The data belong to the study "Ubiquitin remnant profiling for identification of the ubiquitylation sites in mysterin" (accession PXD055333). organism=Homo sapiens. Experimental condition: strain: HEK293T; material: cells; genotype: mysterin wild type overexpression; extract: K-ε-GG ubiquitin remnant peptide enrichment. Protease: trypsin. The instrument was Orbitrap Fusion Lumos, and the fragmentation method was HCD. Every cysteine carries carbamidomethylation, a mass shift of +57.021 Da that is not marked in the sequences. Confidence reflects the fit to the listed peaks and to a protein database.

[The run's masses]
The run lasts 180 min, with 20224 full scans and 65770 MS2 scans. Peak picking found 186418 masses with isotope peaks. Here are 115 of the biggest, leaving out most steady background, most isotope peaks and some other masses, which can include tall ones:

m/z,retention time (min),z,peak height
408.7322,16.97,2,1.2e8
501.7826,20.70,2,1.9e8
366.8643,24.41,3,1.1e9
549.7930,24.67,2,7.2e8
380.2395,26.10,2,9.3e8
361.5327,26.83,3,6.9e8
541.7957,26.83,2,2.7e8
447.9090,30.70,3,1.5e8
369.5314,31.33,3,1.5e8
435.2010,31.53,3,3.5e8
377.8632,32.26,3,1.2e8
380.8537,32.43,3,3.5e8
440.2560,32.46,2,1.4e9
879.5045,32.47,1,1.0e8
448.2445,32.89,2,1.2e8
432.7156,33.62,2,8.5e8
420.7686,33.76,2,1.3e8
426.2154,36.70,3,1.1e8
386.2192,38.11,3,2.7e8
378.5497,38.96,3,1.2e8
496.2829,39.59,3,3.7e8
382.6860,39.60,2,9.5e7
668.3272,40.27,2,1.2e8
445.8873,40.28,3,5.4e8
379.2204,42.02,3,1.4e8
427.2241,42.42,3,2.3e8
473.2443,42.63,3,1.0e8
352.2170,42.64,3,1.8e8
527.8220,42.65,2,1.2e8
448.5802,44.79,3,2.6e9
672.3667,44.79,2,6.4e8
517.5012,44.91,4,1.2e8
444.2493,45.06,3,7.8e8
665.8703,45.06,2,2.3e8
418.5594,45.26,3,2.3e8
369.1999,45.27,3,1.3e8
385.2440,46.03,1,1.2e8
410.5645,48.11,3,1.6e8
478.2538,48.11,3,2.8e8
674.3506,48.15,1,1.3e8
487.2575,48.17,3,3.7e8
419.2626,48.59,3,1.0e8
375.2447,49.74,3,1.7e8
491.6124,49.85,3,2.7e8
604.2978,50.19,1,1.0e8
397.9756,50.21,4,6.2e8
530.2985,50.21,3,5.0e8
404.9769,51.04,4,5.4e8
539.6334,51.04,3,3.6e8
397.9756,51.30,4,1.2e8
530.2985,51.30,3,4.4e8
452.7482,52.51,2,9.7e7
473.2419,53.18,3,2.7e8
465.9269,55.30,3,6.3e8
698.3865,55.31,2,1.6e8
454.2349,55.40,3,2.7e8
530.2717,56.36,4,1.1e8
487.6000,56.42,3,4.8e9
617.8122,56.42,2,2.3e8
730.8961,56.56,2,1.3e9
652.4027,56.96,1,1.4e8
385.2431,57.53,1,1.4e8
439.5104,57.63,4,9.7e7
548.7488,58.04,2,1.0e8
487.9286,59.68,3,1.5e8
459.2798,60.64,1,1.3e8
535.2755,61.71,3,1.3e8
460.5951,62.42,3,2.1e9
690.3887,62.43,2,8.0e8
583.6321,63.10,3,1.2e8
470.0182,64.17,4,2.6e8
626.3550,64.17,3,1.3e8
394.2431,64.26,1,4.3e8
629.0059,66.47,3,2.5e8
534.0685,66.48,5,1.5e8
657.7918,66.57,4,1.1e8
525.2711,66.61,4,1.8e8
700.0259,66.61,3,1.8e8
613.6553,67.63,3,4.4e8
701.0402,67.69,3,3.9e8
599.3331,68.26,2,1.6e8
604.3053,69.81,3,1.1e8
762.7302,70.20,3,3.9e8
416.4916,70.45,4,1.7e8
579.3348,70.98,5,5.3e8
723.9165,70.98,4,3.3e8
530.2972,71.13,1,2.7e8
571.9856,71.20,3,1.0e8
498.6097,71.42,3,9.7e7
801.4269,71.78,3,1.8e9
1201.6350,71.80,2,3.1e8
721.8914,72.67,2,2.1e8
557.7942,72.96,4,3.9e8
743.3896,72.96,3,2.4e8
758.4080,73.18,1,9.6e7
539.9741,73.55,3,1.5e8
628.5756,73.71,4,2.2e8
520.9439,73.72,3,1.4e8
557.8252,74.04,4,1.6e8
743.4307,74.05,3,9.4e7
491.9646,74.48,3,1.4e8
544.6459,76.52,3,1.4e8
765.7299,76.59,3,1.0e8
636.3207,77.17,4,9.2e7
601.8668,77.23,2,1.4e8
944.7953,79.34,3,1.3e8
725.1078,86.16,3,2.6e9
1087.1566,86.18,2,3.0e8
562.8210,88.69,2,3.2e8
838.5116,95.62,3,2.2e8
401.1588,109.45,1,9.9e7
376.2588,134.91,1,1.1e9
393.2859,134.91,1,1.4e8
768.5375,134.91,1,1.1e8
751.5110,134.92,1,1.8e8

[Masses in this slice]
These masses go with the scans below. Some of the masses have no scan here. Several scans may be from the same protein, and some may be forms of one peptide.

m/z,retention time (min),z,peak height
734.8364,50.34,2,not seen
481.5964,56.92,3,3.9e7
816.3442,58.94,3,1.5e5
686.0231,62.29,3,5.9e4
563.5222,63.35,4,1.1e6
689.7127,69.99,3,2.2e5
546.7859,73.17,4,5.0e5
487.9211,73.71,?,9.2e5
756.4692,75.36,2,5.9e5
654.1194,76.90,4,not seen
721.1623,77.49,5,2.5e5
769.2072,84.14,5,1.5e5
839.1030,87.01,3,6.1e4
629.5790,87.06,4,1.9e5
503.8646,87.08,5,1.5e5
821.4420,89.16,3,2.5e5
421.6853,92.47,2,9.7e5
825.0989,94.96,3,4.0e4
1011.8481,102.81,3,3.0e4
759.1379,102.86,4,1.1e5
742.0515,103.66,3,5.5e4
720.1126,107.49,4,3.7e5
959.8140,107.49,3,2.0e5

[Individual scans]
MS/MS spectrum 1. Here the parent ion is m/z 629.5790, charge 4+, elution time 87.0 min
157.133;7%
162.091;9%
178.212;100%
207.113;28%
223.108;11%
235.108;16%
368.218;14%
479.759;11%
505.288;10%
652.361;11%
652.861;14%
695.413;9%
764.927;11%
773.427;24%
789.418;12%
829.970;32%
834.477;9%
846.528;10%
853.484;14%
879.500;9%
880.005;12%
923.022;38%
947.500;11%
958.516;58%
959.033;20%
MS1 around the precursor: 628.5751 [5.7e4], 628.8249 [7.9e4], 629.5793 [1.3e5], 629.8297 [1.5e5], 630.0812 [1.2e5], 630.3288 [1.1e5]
What each peak is: {"y(6)": 695.413, "y(8) +SA": 853.484, "y(12)++": 652.361, "y(13)++ +K[GG]": 773.427, "y(14)++ +I": 829.970, "y(15)++ +V": 879.500, "y(16)++ +S": 923.022, "b(2) +FS": 235.108, "y(13)-NH3++": 764.927, "a(2)": 207.113, "y(12)++ isotope": 652.861, "y(15)++ isotope": 880.005}
ID: FSDSYASVIK[GG]ALEHSALAINHK
Certainty: 90%

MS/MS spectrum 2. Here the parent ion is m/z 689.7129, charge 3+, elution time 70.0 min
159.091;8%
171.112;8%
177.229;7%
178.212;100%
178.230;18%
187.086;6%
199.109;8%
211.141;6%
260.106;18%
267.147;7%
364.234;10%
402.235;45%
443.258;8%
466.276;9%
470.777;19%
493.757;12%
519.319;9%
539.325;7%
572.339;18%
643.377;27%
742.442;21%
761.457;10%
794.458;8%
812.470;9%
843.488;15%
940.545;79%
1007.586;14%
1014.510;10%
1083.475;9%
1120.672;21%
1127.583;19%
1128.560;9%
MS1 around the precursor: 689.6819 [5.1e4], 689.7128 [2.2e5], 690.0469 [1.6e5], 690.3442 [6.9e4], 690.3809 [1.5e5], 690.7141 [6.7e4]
What each peak is: {"y(4)": 402.235, "y(6) +GI": 572.339, "y(7) +A": 643.377, "y(8) +V": 742.442, "y(9) +T": 843.488, "y(10) +P": 940.545, "y(10)++": 470.777, "y(15)++": 812.470, "b(7)": 1014.510, "b(8) +L": 1127.583, "internal VA": 171.112, "internal PT": 199.109, "internal SK[GG]L": 443.258, "immonium W": 159.091}
ID: WEQQSK[GG]LLPTVAGIPASK
Certainty: 90%

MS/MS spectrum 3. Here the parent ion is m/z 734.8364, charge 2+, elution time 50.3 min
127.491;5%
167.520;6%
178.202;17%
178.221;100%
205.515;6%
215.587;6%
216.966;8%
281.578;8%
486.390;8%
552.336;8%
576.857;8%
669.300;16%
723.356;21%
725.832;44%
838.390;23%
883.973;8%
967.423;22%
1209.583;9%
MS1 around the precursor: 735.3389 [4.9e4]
What each peak is: {"y(6)": 723.356, "y(7) +D": 838.390, "y(8) +E": 967.423, "y(9) +K[GG]": 1209.583, "precursor-H2O++": 725.832}
ID: QMK[GG]EDGACLFR
Certainty: 90%

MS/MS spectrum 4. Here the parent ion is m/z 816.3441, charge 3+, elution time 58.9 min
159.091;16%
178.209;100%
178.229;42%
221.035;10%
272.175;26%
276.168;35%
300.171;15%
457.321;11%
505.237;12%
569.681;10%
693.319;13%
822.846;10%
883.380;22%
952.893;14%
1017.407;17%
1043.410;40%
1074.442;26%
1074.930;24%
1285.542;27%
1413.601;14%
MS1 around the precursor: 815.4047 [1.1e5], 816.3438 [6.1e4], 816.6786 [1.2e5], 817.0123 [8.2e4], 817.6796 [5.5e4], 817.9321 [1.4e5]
What each peak is: {"y(2) +TR": 276.168, "y(4) +ND": 505.237, "y(7) +CAF": 883.380, "y(8) +C": 1043.410, "y(9) +K[GG]": 1285.542, "y(10) +Q": 1413.601, "y(12)++ +CA": 822.846, "y(17)++": 1074.442, "b(2) +LW": 300.171, "a(2)": 272.175, "immonium W": 159.091}
ID: LWDEASTCAQK[GG]CCAFNDTR
Certainty: 90%

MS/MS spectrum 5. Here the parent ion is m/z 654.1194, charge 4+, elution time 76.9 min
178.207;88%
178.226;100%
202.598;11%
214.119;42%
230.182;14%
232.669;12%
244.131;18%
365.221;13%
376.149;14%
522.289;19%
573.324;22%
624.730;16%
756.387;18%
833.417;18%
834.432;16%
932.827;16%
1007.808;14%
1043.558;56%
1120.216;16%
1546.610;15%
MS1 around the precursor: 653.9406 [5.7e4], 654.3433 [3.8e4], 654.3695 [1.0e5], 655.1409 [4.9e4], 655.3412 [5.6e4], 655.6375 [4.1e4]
What each peak is: {"y(7)": 833.417, "y(9) +PL": 1043.558, "y(9)++": 522.289, "b(2) +VN": 214.119}
ID: VNVPVIGGHAGK[GG]TIIPLISQCTPK
Certainty: 60%

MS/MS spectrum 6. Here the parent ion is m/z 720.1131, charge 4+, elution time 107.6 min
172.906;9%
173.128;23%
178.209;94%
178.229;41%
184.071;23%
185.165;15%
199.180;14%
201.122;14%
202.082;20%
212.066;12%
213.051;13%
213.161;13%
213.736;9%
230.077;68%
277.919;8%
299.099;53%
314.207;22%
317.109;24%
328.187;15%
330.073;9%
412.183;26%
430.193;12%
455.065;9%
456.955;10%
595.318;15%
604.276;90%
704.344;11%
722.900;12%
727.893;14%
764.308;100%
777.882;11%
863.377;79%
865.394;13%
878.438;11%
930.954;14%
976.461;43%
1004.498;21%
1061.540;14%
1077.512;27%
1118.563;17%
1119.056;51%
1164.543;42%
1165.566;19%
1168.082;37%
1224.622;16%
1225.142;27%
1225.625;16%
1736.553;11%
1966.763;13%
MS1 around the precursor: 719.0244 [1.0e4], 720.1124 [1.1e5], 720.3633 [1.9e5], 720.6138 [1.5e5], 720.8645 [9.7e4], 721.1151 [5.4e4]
What each peak is: {"y(5)": 604.276, "y(6) +C": 764.308, "y(7) +V": 863.377, "y(8) +L": 976.461, "y(9) +T": 1077.512, "y(10) +S": 1164.543, "y(15)++": 930.954, "y(16)++ +F": 1004.498, "y(18)++ +DI": 1118.563, "y(19)++ +V": 1168.082, "y(20)++ +I": 1224.622, "b(2) +ND": 230.077, "b(3) +S": 317.109, "b(4) +I": 430.193, "y(2)-NH3": 201.122, "b(2)-H2O": 212.066, "b(2)-NH3": 213.051, "b(3)-H2O": 299.099, "b(4)-H2O": 412.183, "a(2)": 202.082, "internal IV-CO": 185.165, "internal IV": 213.161, "internal SII": 314.207, "internal IVD": 328.187}
ID: NDSIIVDIFHGLFK[GG]STLVCPECAK
Certainty: 99%

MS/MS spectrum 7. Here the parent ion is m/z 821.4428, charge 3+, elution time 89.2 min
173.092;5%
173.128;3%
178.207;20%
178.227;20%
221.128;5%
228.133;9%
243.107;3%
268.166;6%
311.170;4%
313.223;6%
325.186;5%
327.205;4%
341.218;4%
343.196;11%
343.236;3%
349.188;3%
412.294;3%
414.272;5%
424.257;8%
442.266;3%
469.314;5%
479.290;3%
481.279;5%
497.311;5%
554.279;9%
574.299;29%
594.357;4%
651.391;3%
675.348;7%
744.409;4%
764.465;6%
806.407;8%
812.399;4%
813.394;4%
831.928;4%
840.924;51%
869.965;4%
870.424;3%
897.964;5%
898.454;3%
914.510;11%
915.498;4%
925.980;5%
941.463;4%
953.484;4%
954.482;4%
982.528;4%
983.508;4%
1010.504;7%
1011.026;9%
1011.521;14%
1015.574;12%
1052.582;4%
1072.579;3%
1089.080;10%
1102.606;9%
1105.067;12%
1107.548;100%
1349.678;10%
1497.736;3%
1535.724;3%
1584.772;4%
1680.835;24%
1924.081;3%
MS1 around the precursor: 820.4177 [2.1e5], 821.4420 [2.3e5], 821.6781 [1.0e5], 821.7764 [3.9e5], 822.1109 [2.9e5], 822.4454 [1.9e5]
What each peak is: {"y(7)": 806.407, "y(8) +F": 953.484, "y(9) +G": 1010.504, "y(10) +P": 1107.548, "y(10)++": 554.279, "y(11) +K[GG]": 1349.678, "y(11)++": 675.348, "y(14) +PSF": 1680.835, "y(14)++": 840.924, "y(16)++ +GL": 925.980, "y(17)++ +L": 982.528, "y(18)++ +G": 1011.026, "y(20)++ +GV": 1089.080, "b(2) +AT": 173.092, "b(4) +IG": 343.196, "b(5) +V": 442.266, "y(14)-H2O++": 831.928, "b(3)-H2O": 268.166, "b(4)-H2O": 325.186, "b(5)-H2O": 424.257, "b(6)-H2O": 481.279, "b(7)-H2O": 594.357, "b(8)-H2O": 651.391, "b(9)-H2O": 764.465, "a(5)": 414.272, "internal GLG": 228.133, "internal IGVG": 327.205, "internal GLGL": 341.218, "internal PSFK[GG]": 574.299, "y(8) isotope": 954.482, "y(18)++ isotope": 1011.521}
ID: ATIGVGLGLPSFK[GG]PGFAEQSLMK
Certainty: 99%

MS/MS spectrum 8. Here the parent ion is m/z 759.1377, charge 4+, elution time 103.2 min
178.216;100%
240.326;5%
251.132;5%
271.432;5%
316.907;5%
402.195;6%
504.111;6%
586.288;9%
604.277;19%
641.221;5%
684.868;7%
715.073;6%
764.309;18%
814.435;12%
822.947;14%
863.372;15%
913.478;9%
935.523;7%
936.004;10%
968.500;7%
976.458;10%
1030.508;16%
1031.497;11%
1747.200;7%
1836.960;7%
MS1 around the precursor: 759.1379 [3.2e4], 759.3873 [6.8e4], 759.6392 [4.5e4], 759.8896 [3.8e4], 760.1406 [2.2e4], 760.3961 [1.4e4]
Compared with scan 6, the neutral mass is about 156.10 Da heavier. Recurring here: that scan's y(5), y(6), y(7) and y(8). Shifted by that mass: scan 6's b(4) to 586.288 (b(5) here).
What each peak is: {"y(5)": 604.277, "y(6) +C": 764.309, "y(7) +V": 863.372, "y(8) +L": 976.458, "b(5)": 586.288, "b(8) +IVD": 913.478, "b(14)++": 814.435}
ID: RNDSIIVDIFHGLFK[GG]STLVCPECAK
Certainty: 90%

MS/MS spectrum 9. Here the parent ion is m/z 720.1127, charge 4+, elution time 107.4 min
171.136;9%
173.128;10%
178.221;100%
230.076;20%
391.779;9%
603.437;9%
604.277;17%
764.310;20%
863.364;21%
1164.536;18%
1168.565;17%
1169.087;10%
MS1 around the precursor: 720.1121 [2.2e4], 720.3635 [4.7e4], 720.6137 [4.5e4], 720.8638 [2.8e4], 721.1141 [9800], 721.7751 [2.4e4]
Same precursor as scan 6 and at about the same time. Recurring here: that scan's b(2), y(5), y(6), y(7) and y(10).
What each peak is: {"y(5)": 604.277, "y(6) +C": 764.310, "y(7) +V": 863.364, "y(10) +STL": 1164.536, "b(2) +ND": 230.076}
ID: NDSIIVDIFHGLFK[GG]STLVCPECAK
Certainty: 60%

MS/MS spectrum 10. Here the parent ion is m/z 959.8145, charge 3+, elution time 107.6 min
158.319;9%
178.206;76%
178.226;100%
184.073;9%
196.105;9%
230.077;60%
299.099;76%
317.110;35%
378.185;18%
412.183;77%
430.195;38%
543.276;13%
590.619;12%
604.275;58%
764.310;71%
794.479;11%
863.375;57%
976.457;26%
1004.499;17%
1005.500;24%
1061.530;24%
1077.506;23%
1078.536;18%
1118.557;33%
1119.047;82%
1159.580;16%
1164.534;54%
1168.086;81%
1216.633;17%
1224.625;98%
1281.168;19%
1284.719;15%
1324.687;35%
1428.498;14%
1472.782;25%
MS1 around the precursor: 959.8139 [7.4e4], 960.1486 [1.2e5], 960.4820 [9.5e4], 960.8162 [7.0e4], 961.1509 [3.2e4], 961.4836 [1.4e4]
The same neutral mass as scan 6, in a different charge state and at about the same time. Shared peaks include that scan's y(7), y(8), y(9), y(10), y(16)++, y(18)++, y(19)++ and y(20)++.
What each peak is: {"y(3) +CAK": 378.185, "y(5) +PE": 604.275, "y(6) +C": 764.310, "y(7) +V": 863.375, "y(8) +L": 976.457, "y(9) +T": 1077.506, "y(10) +S": 1164.534, "y(16)++": 1004.499, "y(18)++ +DI": 1118.557, "y(19)++ +V": 1168.086, "y(20)++ +I": 1224.625, "y(21)++ +I": 1281.168, "b(2) +ND": 230.077, "b(3) +S": 317.110, "b(4) +I": 430.195, "b(5) +I": 543.276, "b(12)": 1324.687, "y(19)-NH3++": 1159.580, "b(3)-H2O": 299.099, "b(4)-H2O": 412.183}
ID: NDSIIVDIFHGLFK[GG]STLVCPECAK
Certainty: 99%

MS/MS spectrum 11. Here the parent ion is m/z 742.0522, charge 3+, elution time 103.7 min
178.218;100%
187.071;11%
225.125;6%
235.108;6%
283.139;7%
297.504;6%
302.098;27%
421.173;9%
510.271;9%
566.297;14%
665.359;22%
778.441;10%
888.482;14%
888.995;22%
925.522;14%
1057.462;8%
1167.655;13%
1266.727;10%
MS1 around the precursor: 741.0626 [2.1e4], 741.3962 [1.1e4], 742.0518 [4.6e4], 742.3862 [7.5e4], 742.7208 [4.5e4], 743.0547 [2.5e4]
What each peak is: {"y(5)": 566.297, "y(6) +V": 665.359, "y(7) +L": 778.441, "y(8) +F": 925.522, "y(9) +K[GG]": 1167.655, "y(10) +V": 1266.727, "y(15)++": 888.482, "b(2) +GE": 187.071, "b(3) +D": 302.098, "internal PAN": 283.139}
ID: GEDFPANNIVK[GG]FLVGFTNK
Certainty: 99%

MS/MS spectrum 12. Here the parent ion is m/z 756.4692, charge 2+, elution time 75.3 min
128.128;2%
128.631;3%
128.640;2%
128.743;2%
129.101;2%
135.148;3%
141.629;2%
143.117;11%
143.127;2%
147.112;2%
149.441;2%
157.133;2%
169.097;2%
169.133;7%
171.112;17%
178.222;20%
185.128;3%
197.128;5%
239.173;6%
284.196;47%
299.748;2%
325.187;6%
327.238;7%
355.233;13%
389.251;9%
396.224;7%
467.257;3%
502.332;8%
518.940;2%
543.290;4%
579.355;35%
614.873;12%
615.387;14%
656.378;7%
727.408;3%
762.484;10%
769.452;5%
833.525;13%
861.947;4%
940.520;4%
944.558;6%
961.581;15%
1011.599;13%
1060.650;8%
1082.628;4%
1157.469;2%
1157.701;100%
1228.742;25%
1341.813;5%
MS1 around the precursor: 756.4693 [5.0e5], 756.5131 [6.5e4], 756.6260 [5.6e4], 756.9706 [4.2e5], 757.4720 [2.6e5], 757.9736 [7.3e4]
What each peak is: -
ID: unknown

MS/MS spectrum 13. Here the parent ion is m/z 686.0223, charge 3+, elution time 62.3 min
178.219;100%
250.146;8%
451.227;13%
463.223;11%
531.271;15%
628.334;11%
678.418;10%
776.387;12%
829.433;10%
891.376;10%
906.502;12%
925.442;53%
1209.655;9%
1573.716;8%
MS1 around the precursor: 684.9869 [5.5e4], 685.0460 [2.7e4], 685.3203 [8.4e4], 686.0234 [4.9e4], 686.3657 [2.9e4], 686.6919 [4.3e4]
What each peak is: {"y(7)": 925.442, "y(7)++": 463.223, "b(4)": 451.227, "b(7) +PVE": 776.387}
ID: AELHPVELK[GG]PFQDYQK
Certainty: 60%

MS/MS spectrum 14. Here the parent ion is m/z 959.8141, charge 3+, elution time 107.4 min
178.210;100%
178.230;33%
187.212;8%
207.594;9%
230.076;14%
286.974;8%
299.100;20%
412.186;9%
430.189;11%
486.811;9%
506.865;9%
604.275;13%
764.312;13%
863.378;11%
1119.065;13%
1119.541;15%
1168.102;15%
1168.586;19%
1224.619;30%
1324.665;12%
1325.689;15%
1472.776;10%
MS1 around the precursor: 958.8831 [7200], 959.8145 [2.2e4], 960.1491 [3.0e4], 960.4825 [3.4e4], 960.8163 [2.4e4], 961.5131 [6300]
Same precursor as scan 10 and at about the same time. The peaks in common include that scan's b(2), b(4), b(12), y(5), y(6), y(7), y(19)++ and y(20)++.
What each peak is: {"y(5)": 604.275, "y(6) +C": 764.312, "y(7) +V": 863.378, "y(19)++": 1168.102, "y(20)++ +I": 1224.619, "b(2) +ND": 230.076, "b(4) +SI": 430.189, "b(12)": 1324.665, "b(3)-H2O": 299.100, "b(4)-H2O": 412.186}
ID: NDSIIVDIFHGLFK[GG]STLVCPECAK
Certainty: 90%

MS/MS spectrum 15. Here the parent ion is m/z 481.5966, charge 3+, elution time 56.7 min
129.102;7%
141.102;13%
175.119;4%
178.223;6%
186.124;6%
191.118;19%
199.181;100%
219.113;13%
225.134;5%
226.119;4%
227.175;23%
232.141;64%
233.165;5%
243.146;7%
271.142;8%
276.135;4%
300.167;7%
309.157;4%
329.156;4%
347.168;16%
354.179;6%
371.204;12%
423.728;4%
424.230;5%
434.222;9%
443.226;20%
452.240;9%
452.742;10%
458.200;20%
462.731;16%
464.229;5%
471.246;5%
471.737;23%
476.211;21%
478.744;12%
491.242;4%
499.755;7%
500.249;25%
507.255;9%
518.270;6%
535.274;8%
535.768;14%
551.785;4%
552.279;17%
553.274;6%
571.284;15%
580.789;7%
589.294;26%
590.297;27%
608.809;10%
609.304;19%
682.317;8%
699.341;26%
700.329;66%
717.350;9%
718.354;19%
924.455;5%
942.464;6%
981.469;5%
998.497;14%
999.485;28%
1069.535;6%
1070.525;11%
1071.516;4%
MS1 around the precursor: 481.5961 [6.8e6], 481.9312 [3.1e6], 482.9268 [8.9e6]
What each peak is: -
ID: no confident match

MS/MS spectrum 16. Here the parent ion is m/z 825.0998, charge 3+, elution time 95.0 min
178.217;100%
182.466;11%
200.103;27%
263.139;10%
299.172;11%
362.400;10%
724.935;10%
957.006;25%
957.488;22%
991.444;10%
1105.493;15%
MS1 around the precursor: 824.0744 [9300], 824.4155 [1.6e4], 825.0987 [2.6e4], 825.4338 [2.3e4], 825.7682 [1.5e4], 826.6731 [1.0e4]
What each peak is: {"y(8)": 991.444, "y(9) +N": 1105.493, "y(15)++": 957.006, "b(2) +AQ": 200.103, "b(3) +V": 299.172}
ID: AQVYVPLK[GG]ELLNETEEEINK
Certainty: 90%

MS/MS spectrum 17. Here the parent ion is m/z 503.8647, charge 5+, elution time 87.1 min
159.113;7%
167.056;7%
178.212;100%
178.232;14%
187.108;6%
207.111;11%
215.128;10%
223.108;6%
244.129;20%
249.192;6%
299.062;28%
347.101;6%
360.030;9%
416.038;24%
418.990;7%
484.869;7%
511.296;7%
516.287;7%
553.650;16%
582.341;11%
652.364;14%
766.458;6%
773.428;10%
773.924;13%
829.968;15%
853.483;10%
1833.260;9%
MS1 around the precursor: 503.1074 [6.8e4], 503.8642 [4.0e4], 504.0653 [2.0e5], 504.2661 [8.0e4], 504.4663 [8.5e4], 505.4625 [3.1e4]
Same neutral mass as scan 1, at another charge and at about the same time. Shared peaks include scan 1's y(8), y(12)++, y(13)++ and y(14)++.
What each peak is: {"y(4)": 511.296, "y(5) +A": 582.341, "y(7) +AL": 766.458, "y(8) +S": 853.483, "y(12)++": 652.364, "y(13)++ +K[GG]": 773.428, "y(14)++ +I": 829.968, "y(14)+++": 553.650, "a(2)": 207.111, "y(13)++ isotope": 773.924}
ID: FSDSYASVIK[GG]ALEHSALAINHK
Certainty: 90%

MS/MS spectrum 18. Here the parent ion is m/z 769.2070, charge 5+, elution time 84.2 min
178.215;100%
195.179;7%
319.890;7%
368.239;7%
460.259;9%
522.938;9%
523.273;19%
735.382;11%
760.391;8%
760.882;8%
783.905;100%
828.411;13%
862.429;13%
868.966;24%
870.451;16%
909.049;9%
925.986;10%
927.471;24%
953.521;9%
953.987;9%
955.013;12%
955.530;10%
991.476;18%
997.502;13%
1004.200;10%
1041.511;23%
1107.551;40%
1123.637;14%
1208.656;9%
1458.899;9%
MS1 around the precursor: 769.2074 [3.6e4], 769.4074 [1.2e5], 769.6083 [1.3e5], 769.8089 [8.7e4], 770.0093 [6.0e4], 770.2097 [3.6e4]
What each peak is: {"y(6)": 735.382, "y(10)": 1107.551, "y(14)++": 783.905, "y(14)+++": 522.938, "y(16)++ +GL": 868.966, "b(7)": 828.411, "b(8) +V": 927.471, "b(9) +N": 1041.511, "y(4)-H2O": 460.259}
ID: NIHYNSVVNPNK[GG]ATIGVGLGLPSFKPGFAEQSLMK
Certainty: 60%

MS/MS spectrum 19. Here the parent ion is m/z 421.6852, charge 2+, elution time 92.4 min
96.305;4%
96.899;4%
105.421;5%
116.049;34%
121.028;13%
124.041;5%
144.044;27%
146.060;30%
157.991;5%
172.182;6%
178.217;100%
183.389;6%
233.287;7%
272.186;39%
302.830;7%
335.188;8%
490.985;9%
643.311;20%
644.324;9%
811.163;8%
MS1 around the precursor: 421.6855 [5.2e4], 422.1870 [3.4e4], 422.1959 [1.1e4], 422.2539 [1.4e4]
What each peak is: -
ID: no confident match

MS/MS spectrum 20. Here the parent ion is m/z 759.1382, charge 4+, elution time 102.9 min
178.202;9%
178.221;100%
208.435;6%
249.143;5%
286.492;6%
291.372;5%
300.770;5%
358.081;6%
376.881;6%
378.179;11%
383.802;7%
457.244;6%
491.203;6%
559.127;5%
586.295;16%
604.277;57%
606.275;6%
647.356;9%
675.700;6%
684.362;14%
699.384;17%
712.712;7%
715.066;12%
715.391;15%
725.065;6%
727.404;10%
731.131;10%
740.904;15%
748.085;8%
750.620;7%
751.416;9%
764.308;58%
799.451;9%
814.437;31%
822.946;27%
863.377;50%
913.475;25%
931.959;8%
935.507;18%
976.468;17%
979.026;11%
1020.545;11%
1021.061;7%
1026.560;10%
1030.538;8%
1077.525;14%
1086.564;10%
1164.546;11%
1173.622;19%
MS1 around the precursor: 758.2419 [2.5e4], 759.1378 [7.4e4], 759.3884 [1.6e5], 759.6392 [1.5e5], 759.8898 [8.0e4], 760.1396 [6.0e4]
The same precursor as scan 8 and at about the same time. Recurring here: scan 8's b(5), b(8), b(14)++, y(5), y(6), y(7) and y(8).
What each peak is: {"y(3) +CAK": 378.179, "y(5) +PE": 604.277, "y(6) +C": 764.308, "y(7) +V": 863.377, "y(8) +L": 976.468, "y(9) +T": 1077.525, "y(10) +S": 1164.546, "b(5)": 586.295, "b(6) +I": 699.384, "b(8) +VD": 913.475, "b(8)++": 457.244, "b(9) +I": 1026.560, "b(10) +F": 1173.622, "b(12)++ +HG": 684.362, "b(13)++ +L": 740.904, "b(14)++ +F": 814.437, "b(15)++ +K[GG]": 935.507, "b(16)++ +S": 979.026, "b(17)-H2O++": 1020.545}
ID: RNDSIIVDIFHGLFK[GG]STLVCPECAK
Certainty: 99%

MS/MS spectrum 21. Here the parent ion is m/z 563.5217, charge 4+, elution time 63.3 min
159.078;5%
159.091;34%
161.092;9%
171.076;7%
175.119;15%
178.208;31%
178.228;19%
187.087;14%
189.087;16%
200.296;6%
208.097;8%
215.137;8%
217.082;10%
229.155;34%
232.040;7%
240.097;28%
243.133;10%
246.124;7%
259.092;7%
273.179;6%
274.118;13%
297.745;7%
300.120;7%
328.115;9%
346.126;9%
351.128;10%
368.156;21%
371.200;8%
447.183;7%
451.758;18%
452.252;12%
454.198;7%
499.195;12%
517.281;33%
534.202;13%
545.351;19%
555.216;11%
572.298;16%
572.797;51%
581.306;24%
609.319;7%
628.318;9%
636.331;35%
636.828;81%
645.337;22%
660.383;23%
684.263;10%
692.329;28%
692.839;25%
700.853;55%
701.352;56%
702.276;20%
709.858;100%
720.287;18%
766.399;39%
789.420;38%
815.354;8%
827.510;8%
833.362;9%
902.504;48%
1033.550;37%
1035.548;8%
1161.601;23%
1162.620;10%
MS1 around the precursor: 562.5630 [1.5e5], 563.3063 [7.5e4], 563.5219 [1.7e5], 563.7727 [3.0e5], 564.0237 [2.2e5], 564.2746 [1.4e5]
What each peak is: {"y(1) +R": 175.119, "y(3) +K[GG]K": 545.351, "y(3)++": 273.179, "y(4) +D": 660.383, "y(5) +E": 789.420, "y(6) +L": 902.504, "y(6)++": 451.758, "y(7) +M": 1033.550, "y(7)++": 517.281, "y(8) +Q": 1161.601, "y(8)++": 581.306, "y(9)++ +Q": 645.337, "y(10)++ +E": 709.858, "y(11)++ +I": 766.399, "b(2) +TS": 189.087, "b(5) +EES": 534.202, "b(6) +W": 720.287, "b(7) +I": 833.362, "y(8)-H2O++": 572.298, "y(8)-NH3++": 572.797, "y(9)-H2O++": 636.331, "y(9)-NH3++": 636.828, "y(10)-H2O++": 700.853, "y(10)-NH3++": 701.352, "b(2)-H2O": 171.076, "b(3)-H2O": 300.120, "b(6)-H2O": 702.276, "b(7)-H2O": 815.354, "a(2)": 161.092, "internal IE-CO": 215.137, "internal SE": 217.082, "internal IE": 243.133, "internal SW-CO": 246.124, "internal EE": 259.092, "internal SW": 274.118, "internal SEE-H2O": 328.115, "internal SEE": 346.126, "immonium W": 159.091}
ID: TSEESWIEQQMLEDK[GG]KR
Certainty: 55%
Could also be: TSEESWIEQQMLEDKK[GG]R [45%]
The fragments leave the site open.

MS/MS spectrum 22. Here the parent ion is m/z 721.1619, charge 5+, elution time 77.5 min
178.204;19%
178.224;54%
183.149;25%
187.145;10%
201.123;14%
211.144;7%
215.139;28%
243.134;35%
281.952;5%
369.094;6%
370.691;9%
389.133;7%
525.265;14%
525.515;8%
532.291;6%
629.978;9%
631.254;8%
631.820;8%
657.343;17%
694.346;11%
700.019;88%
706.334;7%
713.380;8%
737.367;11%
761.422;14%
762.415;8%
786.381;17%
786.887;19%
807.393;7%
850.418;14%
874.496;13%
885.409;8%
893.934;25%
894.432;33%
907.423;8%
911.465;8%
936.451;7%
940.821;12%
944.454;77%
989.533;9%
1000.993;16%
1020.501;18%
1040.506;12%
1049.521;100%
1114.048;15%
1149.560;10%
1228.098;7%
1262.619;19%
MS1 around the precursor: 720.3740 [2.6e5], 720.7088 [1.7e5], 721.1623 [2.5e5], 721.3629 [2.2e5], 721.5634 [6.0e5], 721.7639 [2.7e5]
What each peak is: {"y(4)": 532.291, "y(10)++": 657.343, "y(12)++ +EE": 786.381, "y(13)++ +Q": 850.418, "y(14)++ +S": 893.934, "y(15)++ +T": 944.454, "y(15)+++": 629.978, "y(16)++ +I": 1000.993, "y(17)++ +P": 1049.521, "y(17)+++": 700.019, "y(18)++ +E": 1114.048, "y(20)++ +DL": 1228.098, "b(2) +LE": 243.134, "b(5) +IK[GG]Y": 761.422, "b(6) +I": 874.496, "b(7) +D": 989.533, "b(10) +SAD": 1262.619, "b(10)++": 631.820, "y(14)-NH3++": 885.409, "y(17)-H2O++": 1040.506, "a(2)": 215.139, "internal PI-CO": 183.149, "internal PI": 211.144, "internal DSAD": 389.133, "y(12)++ isotope": 786.887, "y(14)++ isotope": 894.432}
ID: LEIK[GG]YIDSADLEPITSQEEPVRYHEAWQK
Certainty: 99%

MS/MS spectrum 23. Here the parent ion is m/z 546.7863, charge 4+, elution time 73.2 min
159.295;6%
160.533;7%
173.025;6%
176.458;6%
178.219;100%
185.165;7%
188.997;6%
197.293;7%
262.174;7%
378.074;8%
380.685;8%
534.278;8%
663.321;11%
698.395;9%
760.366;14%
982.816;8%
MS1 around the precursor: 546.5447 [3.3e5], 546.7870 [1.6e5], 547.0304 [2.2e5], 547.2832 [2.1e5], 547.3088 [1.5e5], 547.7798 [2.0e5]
What each peak is: -
ID: unknown

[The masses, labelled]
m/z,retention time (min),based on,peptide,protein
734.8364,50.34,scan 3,QMK[GG]EDGACLFR,OTUD5
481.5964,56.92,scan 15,not assigned,-
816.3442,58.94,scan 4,LWDEASTCAQK[GG]CCAFNDTR,CDC23
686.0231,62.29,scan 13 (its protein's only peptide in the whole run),AELHPVELK[GG]PFQDYQK (uncertain),"PRRC2A, if the peptide is right (rests on one peptide)"
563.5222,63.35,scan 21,TSEESWIEQQMLEDK[GG]KR (site uncertain),OTUD5
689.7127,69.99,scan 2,WEQQSK[GG]LLPTVAGIPASK,L3MBTL3
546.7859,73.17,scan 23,not assigned,-
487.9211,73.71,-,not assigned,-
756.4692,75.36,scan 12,not assigned,-
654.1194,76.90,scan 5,VNVPVIGGHAGK[GG]TIIPLISQCTPK (uncertain),"MDH2, if the peptide is right"
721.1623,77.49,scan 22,LEIK[GG]YIDSADLEPITSQEEPVRYHEAWQK,CTPS1
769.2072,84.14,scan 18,NIHYNSVVNPNK[GG]ATIGVGLGLPSFKPGFAEQSLMK (uncertain),"OTUD5, if the peptide is right"
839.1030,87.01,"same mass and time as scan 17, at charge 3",FSDSYASVIK[GG]ALEHSALAINHK,CTPS1
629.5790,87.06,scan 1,FSDSYASVIK[GG]ALEHSALAINHK,CTPS1
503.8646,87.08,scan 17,FSDSYASVIK[GG]ALEHSALAINHK,CTPS1
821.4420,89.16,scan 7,ATIGVGLGLPSFK[GG]PGFAEQSLMK,OTUD5
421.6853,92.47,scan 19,not assigned,-
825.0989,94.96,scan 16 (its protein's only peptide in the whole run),AQVYVPLK[GG]ELLNETEEEINK,NDC80 (rests on one peptide)
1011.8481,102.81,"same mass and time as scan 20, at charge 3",RNDSIIVDIFHGLFK[GG]STLVCPECAK,USP15
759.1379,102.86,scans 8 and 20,RNDSIIVDIFHGLFK[GG]STLVCPECAK,USP15
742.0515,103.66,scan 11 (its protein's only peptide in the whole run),GEDFPANNIVK[GG]FLVGFTNK,SSR1 (rests on one peptide)
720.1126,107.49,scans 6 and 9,NDSIIVDIFHGLFK[GG]STLVCPECAK,USP15
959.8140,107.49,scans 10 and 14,NDSIIVDIFHGLFK[GG]STLVCPECAK,USP15

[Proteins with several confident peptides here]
- Scans 1, 17 and 22: 2 peptides of CTP synthase 1 (CTPS1, P17812). These scans cover residues 310-360 of its 591 residues.
- Scans 3, 7 and 21: 3 peptides of OTU domain-containing protein 5 (OTUD5, Q96G74). These scans cover residues 217-227, 344-366 and 371-387 of its 571 residues. Scan 18 may belong here too.
- Scans 6, 8, 10, 14 and 20: 2 peptides of Ubiquitin carboxyl-terminal hydrolase 15 (USP15, Q9Y4E8). These scans cover residues 429-453 of its 981 residues. Scan 9 may belong here too.